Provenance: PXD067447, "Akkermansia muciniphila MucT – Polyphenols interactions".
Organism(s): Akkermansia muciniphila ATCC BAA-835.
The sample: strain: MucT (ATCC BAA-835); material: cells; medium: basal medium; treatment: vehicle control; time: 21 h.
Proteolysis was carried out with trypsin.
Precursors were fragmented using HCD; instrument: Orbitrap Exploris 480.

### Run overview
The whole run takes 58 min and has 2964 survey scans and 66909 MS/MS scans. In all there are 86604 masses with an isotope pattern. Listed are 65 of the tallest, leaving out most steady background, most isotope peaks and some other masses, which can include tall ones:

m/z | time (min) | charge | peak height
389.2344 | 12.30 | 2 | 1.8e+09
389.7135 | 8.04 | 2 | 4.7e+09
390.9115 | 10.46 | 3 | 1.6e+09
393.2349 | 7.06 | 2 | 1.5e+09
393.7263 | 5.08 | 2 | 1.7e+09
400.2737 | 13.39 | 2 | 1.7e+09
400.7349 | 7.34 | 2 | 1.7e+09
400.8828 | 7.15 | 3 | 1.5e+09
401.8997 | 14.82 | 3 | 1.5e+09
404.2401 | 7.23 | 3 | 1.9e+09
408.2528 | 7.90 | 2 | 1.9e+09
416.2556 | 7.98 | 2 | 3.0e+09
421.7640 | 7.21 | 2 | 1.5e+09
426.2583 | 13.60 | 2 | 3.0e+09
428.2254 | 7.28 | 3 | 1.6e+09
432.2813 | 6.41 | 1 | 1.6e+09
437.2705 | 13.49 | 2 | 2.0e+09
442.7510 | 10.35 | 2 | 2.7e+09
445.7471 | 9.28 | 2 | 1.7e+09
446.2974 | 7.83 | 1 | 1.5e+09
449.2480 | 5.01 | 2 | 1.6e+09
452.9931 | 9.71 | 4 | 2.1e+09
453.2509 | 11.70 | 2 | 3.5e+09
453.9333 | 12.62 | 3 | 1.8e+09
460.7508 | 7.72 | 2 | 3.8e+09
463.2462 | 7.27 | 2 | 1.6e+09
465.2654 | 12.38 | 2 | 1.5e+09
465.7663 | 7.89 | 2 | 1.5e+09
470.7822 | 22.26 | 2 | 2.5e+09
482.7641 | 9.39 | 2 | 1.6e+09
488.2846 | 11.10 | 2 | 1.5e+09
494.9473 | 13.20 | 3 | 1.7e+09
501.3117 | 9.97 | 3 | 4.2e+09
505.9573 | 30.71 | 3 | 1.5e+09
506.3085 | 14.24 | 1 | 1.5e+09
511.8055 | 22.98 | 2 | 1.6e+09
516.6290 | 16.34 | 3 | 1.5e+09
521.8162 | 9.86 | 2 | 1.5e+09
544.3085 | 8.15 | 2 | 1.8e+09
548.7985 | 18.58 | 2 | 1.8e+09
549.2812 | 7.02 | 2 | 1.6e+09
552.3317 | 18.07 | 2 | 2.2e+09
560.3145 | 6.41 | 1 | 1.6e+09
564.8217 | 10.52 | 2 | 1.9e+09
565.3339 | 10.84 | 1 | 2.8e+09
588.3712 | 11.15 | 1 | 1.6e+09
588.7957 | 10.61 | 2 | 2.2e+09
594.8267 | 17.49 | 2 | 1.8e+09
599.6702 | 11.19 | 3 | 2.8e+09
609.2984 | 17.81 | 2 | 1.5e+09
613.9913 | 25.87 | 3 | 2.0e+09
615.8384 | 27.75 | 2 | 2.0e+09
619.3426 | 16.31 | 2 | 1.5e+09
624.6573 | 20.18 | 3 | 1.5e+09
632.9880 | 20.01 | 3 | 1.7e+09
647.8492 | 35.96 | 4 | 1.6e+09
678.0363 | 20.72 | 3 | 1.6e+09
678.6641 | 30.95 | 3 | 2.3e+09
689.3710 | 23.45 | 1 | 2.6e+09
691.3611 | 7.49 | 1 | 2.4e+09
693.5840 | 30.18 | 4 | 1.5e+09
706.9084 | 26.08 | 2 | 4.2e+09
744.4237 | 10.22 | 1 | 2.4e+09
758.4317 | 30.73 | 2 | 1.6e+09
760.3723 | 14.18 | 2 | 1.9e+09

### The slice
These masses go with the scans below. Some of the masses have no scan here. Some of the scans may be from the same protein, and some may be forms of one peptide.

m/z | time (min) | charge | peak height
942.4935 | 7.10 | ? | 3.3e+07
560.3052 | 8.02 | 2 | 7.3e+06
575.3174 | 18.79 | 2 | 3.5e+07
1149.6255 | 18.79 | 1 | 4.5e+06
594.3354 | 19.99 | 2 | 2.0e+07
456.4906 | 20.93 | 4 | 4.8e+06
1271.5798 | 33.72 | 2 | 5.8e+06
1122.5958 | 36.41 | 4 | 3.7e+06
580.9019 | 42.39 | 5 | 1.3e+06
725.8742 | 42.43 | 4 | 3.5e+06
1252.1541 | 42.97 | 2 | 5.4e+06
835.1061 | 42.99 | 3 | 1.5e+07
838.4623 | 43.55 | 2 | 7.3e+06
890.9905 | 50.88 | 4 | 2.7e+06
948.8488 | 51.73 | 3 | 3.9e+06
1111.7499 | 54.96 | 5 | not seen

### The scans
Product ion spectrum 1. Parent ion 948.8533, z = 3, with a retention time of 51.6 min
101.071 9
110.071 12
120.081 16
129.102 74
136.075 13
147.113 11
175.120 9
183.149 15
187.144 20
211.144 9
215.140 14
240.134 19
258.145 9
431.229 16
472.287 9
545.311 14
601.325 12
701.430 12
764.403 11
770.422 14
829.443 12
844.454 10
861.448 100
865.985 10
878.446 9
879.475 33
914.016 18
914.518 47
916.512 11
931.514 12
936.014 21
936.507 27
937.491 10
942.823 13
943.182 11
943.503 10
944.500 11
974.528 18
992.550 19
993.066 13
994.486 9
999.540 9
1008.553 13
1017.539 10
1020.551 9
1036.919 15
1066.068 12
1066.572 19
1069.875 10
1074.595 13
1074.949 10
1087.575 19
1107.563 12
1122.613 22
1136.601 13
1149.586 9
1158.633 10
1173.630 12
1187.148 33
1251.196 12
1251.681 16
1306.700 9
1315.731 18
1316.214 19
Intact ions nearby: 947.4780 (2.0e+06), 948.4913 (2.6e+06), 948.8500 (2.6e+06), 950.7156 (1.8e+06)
Identified fragments:
m/z 101.071: Q immonium
m/z 120.081: F immonium
m/z 136.075: Y immonium
m/z 175.120: y1+
m/z 183.149: internal LP-CO
m/z 187.144: a2+
m/z 211.144: internal LP
m/z 215.140: b2+
m/z 240.134: internal EK-H2O
m/z 258.145: internal EK
m/z 431.229: y7++
m/z 472.287: y4+
m/z 601.325: b5+
m/z 764.403: y6+
m/z 770.422: b13++
m/z 829.443: b7+
m/z 861.448: y7+
m/z 879.475: b15++
m/z 916.512: y15++
m/z 936.014: b16++
m/z 943.182: parent-NH3+++
m/z 943.503: y16-NH3++
m/z 974.528: y8+
m/z 992.550: b17++
m/z 1008.553: y17++
m/z 1066.068: y18++
m/z 1066.572: y18++ 13C
m/z 1122.613: b19++
m/z 1158.633: y10+
m/z 1187.148: b20++
m/z 1251.196: y21++
m/z 1306.700: y22-H2O++
m/z 1315.731: y22++
Leading candidate: TLEKEIDLAREIQFALLPYEIPSR
Match confidence: secure
Could also be: -
Protein: Putative PAS/PAC sensor protein (Amuc_1516, B2ULF0)

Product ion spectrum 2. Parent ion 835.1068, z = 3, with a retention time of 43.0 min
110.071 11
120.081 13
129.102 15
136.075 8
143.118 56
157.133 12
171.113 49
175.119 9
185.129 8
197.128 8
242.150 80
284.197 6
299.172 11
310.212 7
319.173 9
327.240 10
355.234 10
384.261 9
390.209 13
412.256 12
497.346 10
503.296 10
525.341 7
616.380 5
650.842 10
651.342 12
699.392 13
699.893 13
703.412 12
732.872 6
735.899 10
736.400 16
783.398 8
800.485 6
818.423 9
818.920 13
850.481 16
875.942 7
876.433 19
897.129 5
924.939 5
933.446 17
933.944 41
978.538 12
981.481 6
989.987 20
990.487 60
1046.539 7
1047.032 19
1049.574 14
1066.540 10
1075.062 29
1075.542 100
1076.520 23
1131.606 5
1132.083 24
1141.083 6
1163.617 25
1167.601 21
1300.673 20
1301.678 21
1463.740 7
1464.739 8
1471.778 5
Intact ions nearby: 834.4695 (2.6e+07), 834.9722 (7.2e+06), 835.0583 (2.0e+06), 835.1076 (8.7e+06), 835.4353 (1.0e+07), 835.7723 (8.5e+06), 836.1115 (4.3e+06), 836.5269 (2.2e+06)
Identified fragments:
m/z 110.071: H immonium
m/z 120.081: F immonium
m/z 136.075: Y immonium
m/z 143.118: a2+
m/z 157.133: internal IA-CO
m/z 171.113: b2+
m/z 175.119: y1+
m/z 185.129: internal IA
m/z 242.150: b3+
m/z 284.197: internal LGL
m/z 319.173: y3+
m/z 327.240: a4+
m/z 355.234: b4+
m/z 384.261: a5+
m/z 390.209: y4+
m/z 412.256: b5+
m/z 497.346: a6+
m/z 503.296: y5+
m/z 525.341: b6+
m/z 616.380: y6+
m/z 650.842: y12++
m/z 651.342: y12++ 13C
m/z 703.412: y7+
m/z 818.423: y15++
m/z 818.920: y15++ 13C
m/z 850.481: y8+
m/z 924.939: y17-NH3++
m/z 933.446: y17++
m/z 978.538: y9+
m/z 981.481: y18-NH3++
m/z 989.987: y18++
m/z 1046.539: y19++
m/z 1049.574: y10+
m/z 1163.617: y11+
m/z 1300.673: y12+
m/z 1301.678: y12+ 13C
m/z 1463.740: y13+
m/z 1464.739: y13+ 13C
Leading candidate: GIALGLLDDATYHNAQFSLLAGSR
Match confidence: secure
Could also be: -
Protein: Putative PAS/PAC sensor protein (Amuc_1516, B2ULF0)

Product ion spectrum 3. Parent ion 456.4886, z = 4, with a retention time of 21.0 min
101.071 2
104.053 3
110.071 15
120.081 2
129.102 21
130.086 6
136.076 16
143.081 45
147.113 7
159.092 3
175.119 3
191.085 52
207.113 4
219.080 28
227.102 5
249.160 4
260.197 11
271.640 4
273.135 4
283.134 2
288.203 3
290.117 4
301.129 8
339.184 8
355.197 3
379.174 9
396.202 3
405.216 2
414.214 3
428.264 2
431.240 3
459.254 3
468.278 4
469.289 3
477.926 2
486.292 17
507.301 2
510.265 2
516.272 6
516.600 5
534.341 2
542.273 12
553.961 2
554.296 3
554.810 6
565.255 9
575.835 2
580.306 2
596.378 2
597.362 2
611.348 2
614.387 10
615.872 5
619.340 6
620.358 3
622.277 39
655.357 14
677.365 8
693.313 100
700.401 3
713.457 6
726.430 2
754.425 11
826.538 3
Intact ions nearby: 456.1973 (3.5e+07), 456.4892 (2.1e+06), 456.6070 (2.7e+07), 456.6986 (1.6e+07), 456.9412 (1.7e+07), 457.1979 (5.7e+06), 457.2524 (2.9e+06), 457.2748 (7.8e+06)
Identified fragments:
m/z 104.053: M immonium
m/z 110.071: H immonium
m/z 136.076: Y immonium
m/z 175.119: y1+
m/z 249.160: a2+
m/z 288.203: y2+
m/z 477.926: y12+++
m/z 507.301: y8++
m/z 516.272: y13+++
m/z 553.961: y14+++
m/z 554.296: y14+++ 13C
m/z 575.835: y9++
m/z 619.340: y10++
Leading candidate: YLDGHSHVPMRIEIR
Match confidence: probable
Could also be: -
Protein: Putative PAS/PAC sensor protein (Amuc_1516, B2ULF0)
Probable co-eluting peptide: HYLQLVKPELK (3+, m/z 456.61): y1+ 147.113, y2+ 260.197, b2+ 301.129, b3+ 414.214, y4+ 486.292, b4+ 542.273, y5+ 614.387, b5+ 655.357, y6+ 713.457, b6+ 754.425, y7+ 826.538

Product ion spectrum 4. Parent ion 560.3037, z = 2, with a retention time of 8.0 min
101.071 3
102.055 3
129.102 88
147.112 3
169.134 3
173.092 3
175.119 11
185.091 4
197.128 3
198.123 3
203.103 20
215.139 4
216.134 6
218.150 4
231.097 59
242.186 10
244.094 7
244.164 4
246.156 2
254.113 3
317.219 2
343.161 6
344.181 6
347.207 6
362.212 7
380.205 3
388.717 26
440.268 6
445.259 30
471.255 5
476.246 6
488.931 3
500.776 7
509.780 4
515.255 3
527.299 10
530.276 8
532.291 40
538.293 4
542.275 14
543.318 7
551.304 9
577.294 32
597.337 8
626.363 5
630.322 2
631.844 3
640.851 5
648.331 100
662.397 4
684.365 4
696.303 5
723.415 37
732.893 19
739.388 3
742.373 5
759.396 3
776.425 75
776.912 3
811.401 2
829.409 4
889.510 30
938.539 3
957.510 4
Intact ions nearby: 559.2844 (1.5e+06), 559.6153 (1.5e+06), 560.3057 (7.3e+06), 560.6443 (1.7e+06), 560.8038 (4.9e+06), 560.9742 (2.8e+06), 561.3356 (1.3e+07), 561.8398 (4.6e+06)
Identified fragments:
m/z 102.055: E immonium
m/z 173.092: internal AT
m/z 175.119: y1+
m/z 203.103: a2+
m/z 231.097: b2+
m/z 242.186: internal IK
m/z 246.156: y2+
m/z 344.181: b3+
m/z 347.207: y3+
m/z 380.205: y7-NH3++
m/z 388.717: y7++
m/z 445.259: y8++
m/z 476.246: y4+
m/z 500.776: y9-H2O++
m/z 509.780: y9++
m/z 543.318: b5+
m/z 551.304: parent-H2O++
m/z 577.294: y5+
m/z 630.322: y6-H2O+
m/z 648.331: y6+
m/z 759.396: y7-NH3+
m/z 776.425: y7+
m/z 889.510: y8+
Leading candidate: TEIKATETAR
Match confidence: secure
Could also be: -
Protein: Putative PAS/PAC sensor protein (Amuc_1516, B2ULF0)
Probable co-eluting peptide: KSPSSPASSKPVSPPAR (3+, m/z 560.64): b2+ 216.134, y6+ 626.363, y7+ 723.415, b8+ 742.373, b9+ 829.409, y9+ 938.539

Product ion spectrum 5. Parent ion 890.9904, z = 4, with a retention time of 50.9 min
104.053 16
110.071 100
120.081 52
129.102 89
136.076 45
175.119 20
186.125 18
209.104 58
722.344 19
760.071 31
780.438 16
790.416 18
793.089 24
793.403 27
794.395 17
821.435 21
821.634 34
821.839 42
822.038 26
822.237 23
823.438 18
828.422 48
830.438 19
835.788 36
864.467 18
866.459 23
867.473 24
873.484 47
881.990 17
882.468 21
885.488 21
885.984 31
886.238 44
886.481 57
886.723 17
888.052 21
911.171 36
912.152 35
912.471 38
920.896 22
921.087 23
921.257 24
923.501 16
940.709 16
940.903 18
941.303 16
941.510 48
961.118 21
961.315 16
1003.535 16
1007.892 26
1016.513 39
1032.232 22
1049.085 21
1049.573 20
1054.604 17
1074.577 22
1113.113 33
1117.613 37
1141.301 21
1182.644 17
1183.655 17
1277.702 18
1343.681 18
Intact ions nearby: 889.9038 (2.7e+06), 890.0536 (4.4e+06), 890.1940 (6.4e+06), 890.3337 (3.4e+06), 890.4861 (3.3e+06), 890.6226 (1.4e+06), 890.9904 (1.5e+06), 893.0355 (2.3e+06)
Identified fragments: nothing assigned
Leading candidate: not identified

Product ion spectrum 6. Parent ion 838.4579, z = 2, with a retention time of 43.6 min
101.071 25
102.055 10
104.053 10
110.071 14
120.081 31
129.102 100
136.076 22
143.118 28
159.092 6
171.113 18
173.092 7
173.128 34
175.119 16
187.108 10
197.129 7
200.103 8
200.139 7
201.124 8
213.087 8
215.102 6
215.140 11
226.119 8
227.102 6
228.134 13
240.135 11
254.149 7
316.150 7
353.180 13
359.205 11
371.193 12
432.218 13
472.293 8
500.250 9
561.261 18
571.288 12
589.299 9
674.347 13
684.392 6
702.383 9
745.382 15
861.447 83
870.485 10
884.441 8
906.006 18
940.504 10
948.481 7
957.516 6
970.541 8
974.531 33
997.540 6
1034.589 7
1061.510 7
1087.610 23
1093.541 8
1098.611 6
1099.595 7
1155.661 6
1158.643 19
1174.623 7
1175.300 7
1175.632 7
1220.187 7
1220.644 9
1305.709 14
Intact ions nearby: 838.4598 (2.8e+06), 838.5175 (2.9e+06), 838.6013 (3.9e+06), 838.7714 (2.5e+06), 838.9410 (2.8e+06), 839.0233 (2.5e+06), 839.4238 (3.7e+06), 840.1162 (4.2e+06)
Relative to scan 1, this peptide measures about 1168.64 Da lighter. The peaks in common include scan 1's y1+, y4+, y7+, y8+ and y10+.
Identified fragments:
m/z 101.071: Q immonium
m/z 102.055: a1+
m/z 120.081: F immonium
m/z 136.076: Y immonium
m/z 175.119: y1+
m/z 215.140: a2+
m/z 353.180: b3-H2O+
m/z 359.205: y3+
m/z 371.193: b3+
m/z 472.293: y4+
m/z 500.250: b4-H2O+
m/z 571.288: b5-H2O+
m/z 589.299: b5+
m/z 702.383: b6+
m/z 861.447: y7+
m/z 974.531: y8+
m/z 1087.610: y9+
m/z 1158.643: y10+
Leading candidate: EIQFALLPYEIPSR
Match confidence: secure
Could also be: -
Protein: Putative PAS/PAC sensor protein (Amuc_1516, B2ULF0)

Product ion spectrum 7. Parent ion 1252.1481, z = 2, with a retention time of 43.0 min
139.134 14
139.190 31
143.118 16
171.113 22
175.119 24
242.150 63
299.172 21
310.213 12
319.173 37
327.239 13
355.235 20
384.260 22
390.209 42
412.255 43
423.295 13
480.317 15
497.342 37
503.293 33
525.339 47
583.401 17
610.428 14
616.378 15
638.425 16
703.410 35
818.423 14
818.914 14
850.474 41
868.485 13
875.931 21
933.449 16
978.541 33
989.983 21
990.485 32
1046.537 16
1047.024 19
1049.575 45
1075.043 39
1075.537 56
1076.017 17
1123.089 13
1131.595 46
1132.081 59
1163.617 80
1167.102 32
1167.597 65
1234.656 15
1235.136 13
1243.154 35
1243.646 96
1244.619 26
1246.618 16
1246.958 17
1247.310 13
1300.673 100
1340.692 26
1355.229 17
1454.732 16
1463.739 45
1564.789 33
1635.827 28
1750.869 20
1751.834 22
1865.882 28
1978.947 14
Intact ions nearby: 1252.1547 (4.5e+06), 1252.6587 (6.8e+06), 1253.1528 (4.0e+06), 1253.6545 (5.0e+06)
Same neutral mass as scan 2, in a different charge state and at about the same time. Shared peaks include scan 2's y10+, y11+, y12+, y13+, y15++, y17++, y18++ and y19++.
Identified fragments:
m/z 143.118: a2+
m/z 171.113: b2+
m/z 175.119: y1+
m/z 242.150: b3+
m/z 319.173: y3+
m/z 327.239: a4+
m/z 355.235: b4+
m/z 384.260: a5+
m/z 390.209: y4+
m/z 412.255: b5+
m/z 497.342: a6+
m/z 503.293: y5+
m/z 525.339: b6+
m/z 610.428: a7+
m/z 616.378: y6+
m/z 638.425: b7+
m/z 703.410: y7+
m/z 818.423: y15++
m/z 818.914: b16-NH3++
m/z 850.474: y8+
m/z 868.485: b9+
m/z 875.931: y16++
m/z 933.449: y17++
m/z 978.541: y9+
m/z 989.983: y18++
m/z 990.485: y18++ 13C
m/z 1046.537: y19++
m/z 1049.575: y10+
m/z 1075.043: y20++
m/z 1075.537: y20++ 13C
m/z 1131.595: y21++
m/z 1163.617: y11+
m/z 1167.102: y22++
m/z 1167.597: y22++ 13C
m/z 1243.154: parent-H2O++
m/z 1243.646: parent-NH3++
m/z 1300.673: y12+
m/z 1340.692: b13+
m/z 1454.732: b14+
m/z 1463.739: y13+
m/z 1564.789: y14+
m/z 1635.827: y15+
m/z 1750.869: y16+
m/z 1865.882: y17+
m/z 1978.947: y18+
Leading candidate: GIALGLLDDATYHNAQFSLLAGSR
Match confidence: secure
Could also be: -
Protein: Putative PAS/PAC sensor protein (Amuc_1516, B2ULF0)

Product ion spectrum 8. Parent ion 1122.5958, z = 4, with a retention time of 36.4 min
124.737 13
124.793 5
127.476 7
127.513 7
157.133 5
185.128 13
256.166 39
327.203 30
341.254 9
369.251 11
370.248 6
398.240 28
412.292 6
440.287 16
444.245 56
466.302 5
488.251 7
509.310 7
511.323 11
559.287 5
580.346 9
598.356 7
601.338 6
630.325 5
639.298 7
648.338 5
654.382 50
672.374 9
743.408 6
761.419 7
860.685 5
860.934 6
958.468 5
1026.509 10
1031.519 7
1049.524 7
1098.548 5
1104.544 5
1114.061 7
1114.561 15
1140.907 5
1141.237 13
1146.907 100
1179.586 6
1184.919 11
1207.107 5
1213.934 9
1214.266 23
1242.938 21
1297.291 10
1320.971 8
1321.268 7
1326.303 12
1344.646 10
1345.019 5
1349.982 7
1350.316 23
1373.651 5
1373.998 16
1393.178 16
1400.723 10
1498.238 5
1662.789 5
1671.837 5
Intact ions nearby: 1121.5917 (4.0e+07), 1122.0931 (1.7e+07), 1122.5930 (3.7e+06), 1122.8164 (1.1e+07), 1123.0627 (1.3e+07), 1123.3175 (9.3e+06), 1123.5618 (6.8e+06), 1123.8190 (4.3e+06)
Identified fragments: nothing assigned
Leading candidate: unidentified

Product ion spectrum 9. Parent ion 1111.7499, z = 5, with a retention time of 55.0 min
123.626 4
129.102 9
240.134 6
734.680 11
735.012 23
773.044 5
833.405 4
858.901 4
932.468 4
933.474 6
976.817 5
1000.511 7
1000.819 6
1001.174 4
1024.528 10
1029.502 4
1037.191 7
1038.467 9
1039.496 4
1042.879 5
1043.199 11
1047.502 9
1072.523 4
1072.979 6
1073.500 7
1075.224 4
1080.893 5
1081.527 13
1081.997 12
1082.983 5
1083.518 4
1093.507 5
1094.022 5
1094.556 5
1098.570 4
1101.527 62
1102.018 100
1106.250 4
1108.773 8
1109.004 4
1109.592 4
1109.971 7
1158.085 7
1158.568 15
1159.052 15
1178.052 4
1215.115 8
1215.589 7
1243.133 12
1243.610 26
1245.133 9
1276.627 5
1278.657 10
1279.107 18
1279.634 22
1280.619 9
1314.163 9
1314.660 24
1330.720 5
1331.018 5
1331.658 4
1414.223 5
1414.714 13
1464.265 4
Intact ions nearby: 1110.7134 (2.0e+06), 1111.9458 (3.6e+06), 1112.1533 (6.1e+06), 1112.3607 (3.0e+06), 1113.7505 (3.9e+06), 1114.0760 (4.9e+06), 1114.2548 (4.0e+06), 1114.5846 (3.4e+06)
Identified fragments: nothing assigned
Leading candidate: none found

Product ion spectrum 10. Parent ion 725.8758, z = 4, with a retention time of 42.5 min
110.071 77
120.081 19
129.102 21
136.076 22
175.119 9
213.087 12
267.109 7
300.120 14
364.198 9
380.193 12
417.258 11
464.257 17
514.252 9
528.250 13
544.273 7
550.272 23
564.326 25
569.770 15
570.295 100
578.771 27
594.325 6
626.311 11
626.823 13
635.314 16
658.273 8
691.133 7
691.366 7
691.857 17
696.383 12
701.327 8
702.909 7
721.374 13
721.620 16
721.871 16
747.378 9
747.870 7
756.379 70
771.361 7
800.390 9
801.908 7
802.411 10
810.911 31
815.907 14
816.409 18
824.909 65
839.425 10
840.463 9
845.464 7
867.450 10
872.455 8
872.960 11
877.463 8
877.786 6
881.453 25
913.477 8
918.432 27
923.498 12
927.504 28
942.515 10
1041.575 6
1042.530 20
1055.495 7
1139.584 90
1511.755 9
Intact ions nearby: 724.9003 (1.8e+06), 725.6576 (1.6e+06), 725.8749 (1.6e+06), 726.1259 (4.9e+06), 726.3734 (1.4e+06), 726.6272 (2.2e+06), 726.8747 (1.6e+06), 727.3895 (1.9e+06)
Identified fragments:
m/z 110.071: H immonium
m/z 120.081: F immonium
m/z 136.076: Y immonium
m/z 175.119: y1+
m/z 213.087: internal PD
m/z 267.109: internal EH
m/z 300.120: internal PDS
m/z 364.198: y5++
m/z 380.193: internal IEH
m/z 417.258: y3+
m/z 464.257: y7++
m/z 528.250: b9++
m/z 550.272: b14+++
m/z 564.326: y4+
m/z 569.770: b10-H2O++
m/z 570.295: y9++
m/z 578.771: b10++
m/z 626.311: b11-H2O++
m/z 635.314: b11++
m/z 658.273: b6+
m/z 691.857: b12++
m/z 721.374: parent-H2O++++
m/z 721.620: parent-NH3++++
m/z 721.871: parent-NH3++++ 13C
m/z 747.378: b13-H2O++
m/z 747.870: b13-NH3++
m/z 756.379: b13++
m/z 771.361: b7+
m/z 815.907: b14-H2O++
m/z 816.409: b14-H2O++ 13C
m/z 824.909: b14++
m/z 872.455: b15-H2O++
m/z 872.960: b15-H2O++ 13C
m/z 881.453: b15++
m/z 918.432: b8+
m/z 923.498: y15++
m/z 927.504: y7+
m/z 1042.530: y8+
m/z 1055.495: b9+
m/z 1139.584: y9+
m/z 1511.755: b13+
Leading candidate: AAEDRDLFHTLIEHIPDSIYFKNR
Match confidence: secure
Could also be: -
Protein: Putative PAS/PAC sensor protein (Amuc_1516, B2ULF0)

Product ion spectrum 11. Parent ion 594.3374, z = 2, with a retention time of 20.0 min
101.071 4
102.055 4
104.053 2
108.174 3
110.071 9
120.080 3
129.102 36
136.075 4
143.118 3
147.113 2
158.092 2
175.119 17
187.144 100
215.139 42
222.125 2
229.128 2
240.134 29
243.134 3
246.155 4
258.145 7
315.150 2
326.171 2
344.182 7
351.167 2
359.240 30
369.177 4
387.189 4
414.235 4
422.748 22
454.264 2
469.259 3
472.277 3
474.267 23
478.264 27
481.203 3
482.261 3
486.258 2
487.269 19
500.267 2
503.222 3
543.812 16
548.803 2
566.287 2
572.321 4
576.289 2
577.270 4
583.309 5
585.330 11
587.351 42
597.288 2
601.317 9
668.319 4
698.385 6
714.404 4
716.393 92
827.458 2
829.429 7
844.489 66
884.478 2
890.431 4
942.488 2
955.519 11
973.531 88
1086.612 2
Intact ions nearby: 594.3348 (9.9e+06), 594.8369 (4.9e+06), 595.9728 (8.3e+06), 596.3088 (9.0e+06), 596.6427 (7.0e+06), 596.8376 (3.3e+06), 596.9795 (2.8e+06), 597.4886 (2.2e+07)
Relative to scan 1, the neutral mass is about 1656.88 Da lighter. The peaks in common include that scan's b2+, b5+, b7+ and y1+. Shifted by that mass, divided by the ion's charge: that scan's y21++ to 422.748 (y7++ here).
Identified fragments:
m/z 102.055: E immonium
m/z 158.092: y1-NH3+
m/z 175.119: y1+
m/z 187.144: a2+
m/z 215.139: b2+
m/z 229.128: y2-NH3+
m/z 240.134: internal EK-H2O
m/z 243.134: internal LE
m/z 246.155: y2+
m/z 258.145: internal EK
m/z 326.171: b3-H2O+
m/z 344.182: b3+
m/z 359.240: y3+
m/z 369.177: internal EKE-H2O
m/z 387.189: internal EKE
m/z 414.235: y7-NH3++
m/z 422.748: y7++
m/z 454.264: b4-H2O+
m/z 472.277: b4+
m/z 474.267: y4+
m/z 478.264: y8-H2O++
m/z 486.258: internal KEID
m/z 487.269: y8++
m/z 543.812: y9++
m/z 583.309: b5-H2O+
m/z 585.330: parent-H2O++
m/z 587.351: y5+
m/z 601.317: b5+
m/z 698.385: y6-H2O+
m/z 714.404: b6+
m/z 716.393: y6+
m/z 827.458: y7-NH3+
m/z 829.429: b7+
m/z 844.489: y7+
m/z 955.519: y8-H2O+
m/z 973.531: y8+
m/z 1086.612: y9+
Leading candidate: TLEKEIDLAR
Match confidence: secure
Could also be: -
Protein: Putative PAS/PAC sensor protein (Amuc_1516, B2ULF0)

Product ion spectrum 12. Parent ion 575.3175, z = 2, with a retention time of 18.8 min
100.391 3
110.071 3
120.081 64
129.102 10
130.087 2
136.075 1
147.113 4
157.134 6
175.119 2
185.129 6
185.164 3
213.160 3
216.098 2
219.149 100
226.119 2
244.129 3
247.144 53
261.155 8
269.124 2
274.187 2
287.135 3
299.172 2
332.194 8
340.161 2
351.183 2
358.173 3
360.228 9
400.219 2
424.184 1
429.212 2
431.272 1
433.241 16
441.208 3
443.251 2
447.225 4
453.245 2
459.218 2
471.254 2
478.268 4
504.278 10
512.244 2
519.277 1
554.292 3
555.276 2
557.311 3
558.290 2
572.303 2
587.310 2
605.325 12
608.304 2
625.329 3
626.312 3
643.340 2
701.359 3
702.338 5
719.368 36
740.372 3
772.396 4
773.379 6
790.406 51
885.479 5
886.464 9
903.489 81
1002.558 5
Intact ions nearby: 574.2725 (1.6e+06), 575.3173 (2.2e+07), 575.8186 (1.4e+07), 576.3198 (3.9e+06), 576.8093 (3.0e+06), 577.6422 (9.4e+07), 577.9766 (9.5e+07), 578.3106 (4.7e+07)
Identified fragments:
m/z 120.081: F immonium
m/z 129.102: y1-H2O+
m/z 130.087: y1-NH3+
m/z 147.113: y1+
m/z 157.134: internal LA-CO
m/z 185.129: internal LA
m/z 185.164: internal VL-CO
m/z 213.160: internal VL
m/z 216.098: internal NT
m/z 219.149: a2+
m/z 244.129: y2-NH3+
m/z 247.144: b2+
m/z 261.155: y2+
m/z 269.124: internal ANT-H2O
m/z 287.135: internal ANT
m/z 299.172: internal LAN
m/z 332.194: y3+
m/z 351.183: y7-H2O++
m/z 358.173: internal ANTA
m/z 360.228: b3+
m/z 400.219: internal LANT
m/z 433.241: y4+
m/z 504.278: y5+
m/z 587.310: y6-H2O+
m/z 605.325: y6+
m/z 701.359: y7-H2O+
m/z 702.338: y7-NH3+
m/z 719.368: y7+
m/z 772.396: y8-H2O+
m/z 773.379: y8-NH3+
m/z 790.406: y8+
m/z 885.479: y9-H2O+
m/z 886.464: y9-NH3+
m/z 903.489: y9+
m/z 1002.558: y10+
Leading candidate: FVLANTATANK
Match confidence: secure
Could also be: -
Protein: Putative PAS/PAC sensor protein (Amuc_1516, B2ULF0)

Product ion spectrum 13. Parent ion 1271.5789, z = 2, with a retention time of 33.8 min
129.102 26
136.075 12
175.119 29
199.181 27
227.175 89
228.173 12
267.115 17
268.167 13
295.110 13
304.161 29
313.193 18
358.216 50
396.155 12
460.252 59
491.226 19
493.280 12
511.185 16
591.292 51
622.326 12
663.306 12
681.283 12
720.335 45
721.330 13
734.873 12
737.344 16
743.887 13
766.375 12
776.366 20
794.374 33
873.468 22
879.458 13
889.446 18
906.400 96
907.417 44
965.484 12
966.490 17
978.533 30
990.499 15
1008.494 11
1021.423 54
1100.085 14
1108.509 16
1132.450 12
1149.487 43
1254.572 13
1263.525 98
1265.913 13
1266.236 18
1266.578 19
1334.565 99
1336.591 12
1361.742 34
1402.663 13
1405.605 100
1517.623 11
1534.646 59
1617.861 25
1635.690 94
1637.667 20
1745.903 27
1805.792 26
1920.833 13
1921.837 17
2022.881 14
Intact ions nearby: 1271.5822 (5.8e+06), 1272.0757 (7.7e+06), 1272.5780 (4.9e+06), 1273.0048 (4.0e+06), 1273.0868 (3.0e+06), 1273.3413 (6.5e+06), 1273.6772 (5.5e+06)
Identified fragments:
m/z 136.075: Y immonium
m/z 175.119: y1+
m/z 199.181: a2+
m/z 227.175: b2+
m/z 267.115: internal MY-CO
m/z 295.110: internal MY
m/z 304.161: y2+
m/z 358.216: b3+
m/z 396.155: internal MYT
m/z 460.252: y4+
m/z 511.185: internal MYTD
m/z 591.292: y5+
m/z 622.326: b5+
m/z 720.335: y6+
m/z 766.375: a7+
m/z 776.366: b7-H2O+
m/z 794.374: b7+
m/z 889.446: b8-H2O+
m/z 906.400: y8+
m/z 990.499: b9-H2O+
m/z 1021.423: y9+
m/z 1132.450: y10-NH3+
m/z 1149.487: y10+
m/z 1263.525: y11+
m/z 1334.565: y12+
m/z 1405.605: y13+
m/z 1517.623: y14-NH3+
m/z 1534.646: y14+
m/z 1635.690: y15+
m/z 1805.792: y17+
m/z 1920.833: y18+
m/z 1921.837: y18+ 13C
Leading candidate: ILMYTDGLTEAANQDGEEMGVER
Match confidence: secure
Could also be: -
Protein: Putative PAS/PAC sensor protein (Amuc_1516, B2ULF0)

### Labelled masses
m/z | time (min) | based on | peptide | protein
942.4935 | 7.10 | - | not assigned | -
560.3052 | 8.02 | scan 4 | TEIKATETAR | Putative PAS/PAC sensor protein (B2ULF0)
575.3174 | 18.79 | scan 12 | FVLANTATANK | Putative PAS/PAC sensor protein (B2ULF0)
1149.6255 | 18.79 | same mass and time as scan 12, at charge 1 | FVLANTATANK | Putative PAS/PAC sensor protein (B2ULF0)
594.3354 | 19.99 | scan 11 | TLEKEIDLAR | Putative PAS/PAC sensor protein (B2ULF0)
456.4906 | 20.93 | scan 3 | YLDGHSHVPMRIEIR | Putative PAS/PAC sensor protein (B2ULF0)
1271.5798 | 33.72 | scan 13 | ILMYTDGLTEAANQDGEEMGVER | Putative PAS/PAC sensor protein (B2ULF0)
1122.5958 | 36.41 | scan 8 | not assigned | -
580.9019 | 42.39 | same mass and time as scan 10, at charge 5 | AAEDRDLFHTLIEHIPDSIYFKNR | Putative PAS/PAC sensor protein (B2ULF0)
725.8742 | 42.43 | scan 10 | AAEDRDLFHTLIEHIPDSIYFKNR | Putative PAS/PAC sensor protein (B2ULF0)
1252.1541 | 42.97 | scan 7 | GIALGLLDDATYHNAQFSLLAGSR | Putative PAS/PAC sensor protein (B2ULF0)
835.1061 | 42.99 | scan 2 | GIALGLLDDATYHNAQFSLLAGSR | Putative PAS/PAC sensor protein (B2ULF0)
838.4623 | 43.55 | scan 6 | EIQFALLPYEIPSR | Putative PAS/PAC sensor protein (B2ULF0)
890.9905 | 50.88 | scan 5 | not assigned | -
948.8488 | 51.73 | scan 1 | TLEKEIDLAREIQFALLPYEIPSR | Putative PAS/PAC sensor protein (B2ULF0)
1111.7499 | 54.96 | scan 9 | not assigned | -

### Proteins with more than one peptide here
- Scans 1, 2, 3, 4, 6, 7, 10, 11, 12 and 13: 9 peptides of Putative PAS/PAC sensor protein (Amuc_1516, B2ULF0). These scans cover residues 84-98, 144-167, 171-181, 268-277, 285-308 and 446-492 of its 545 residues.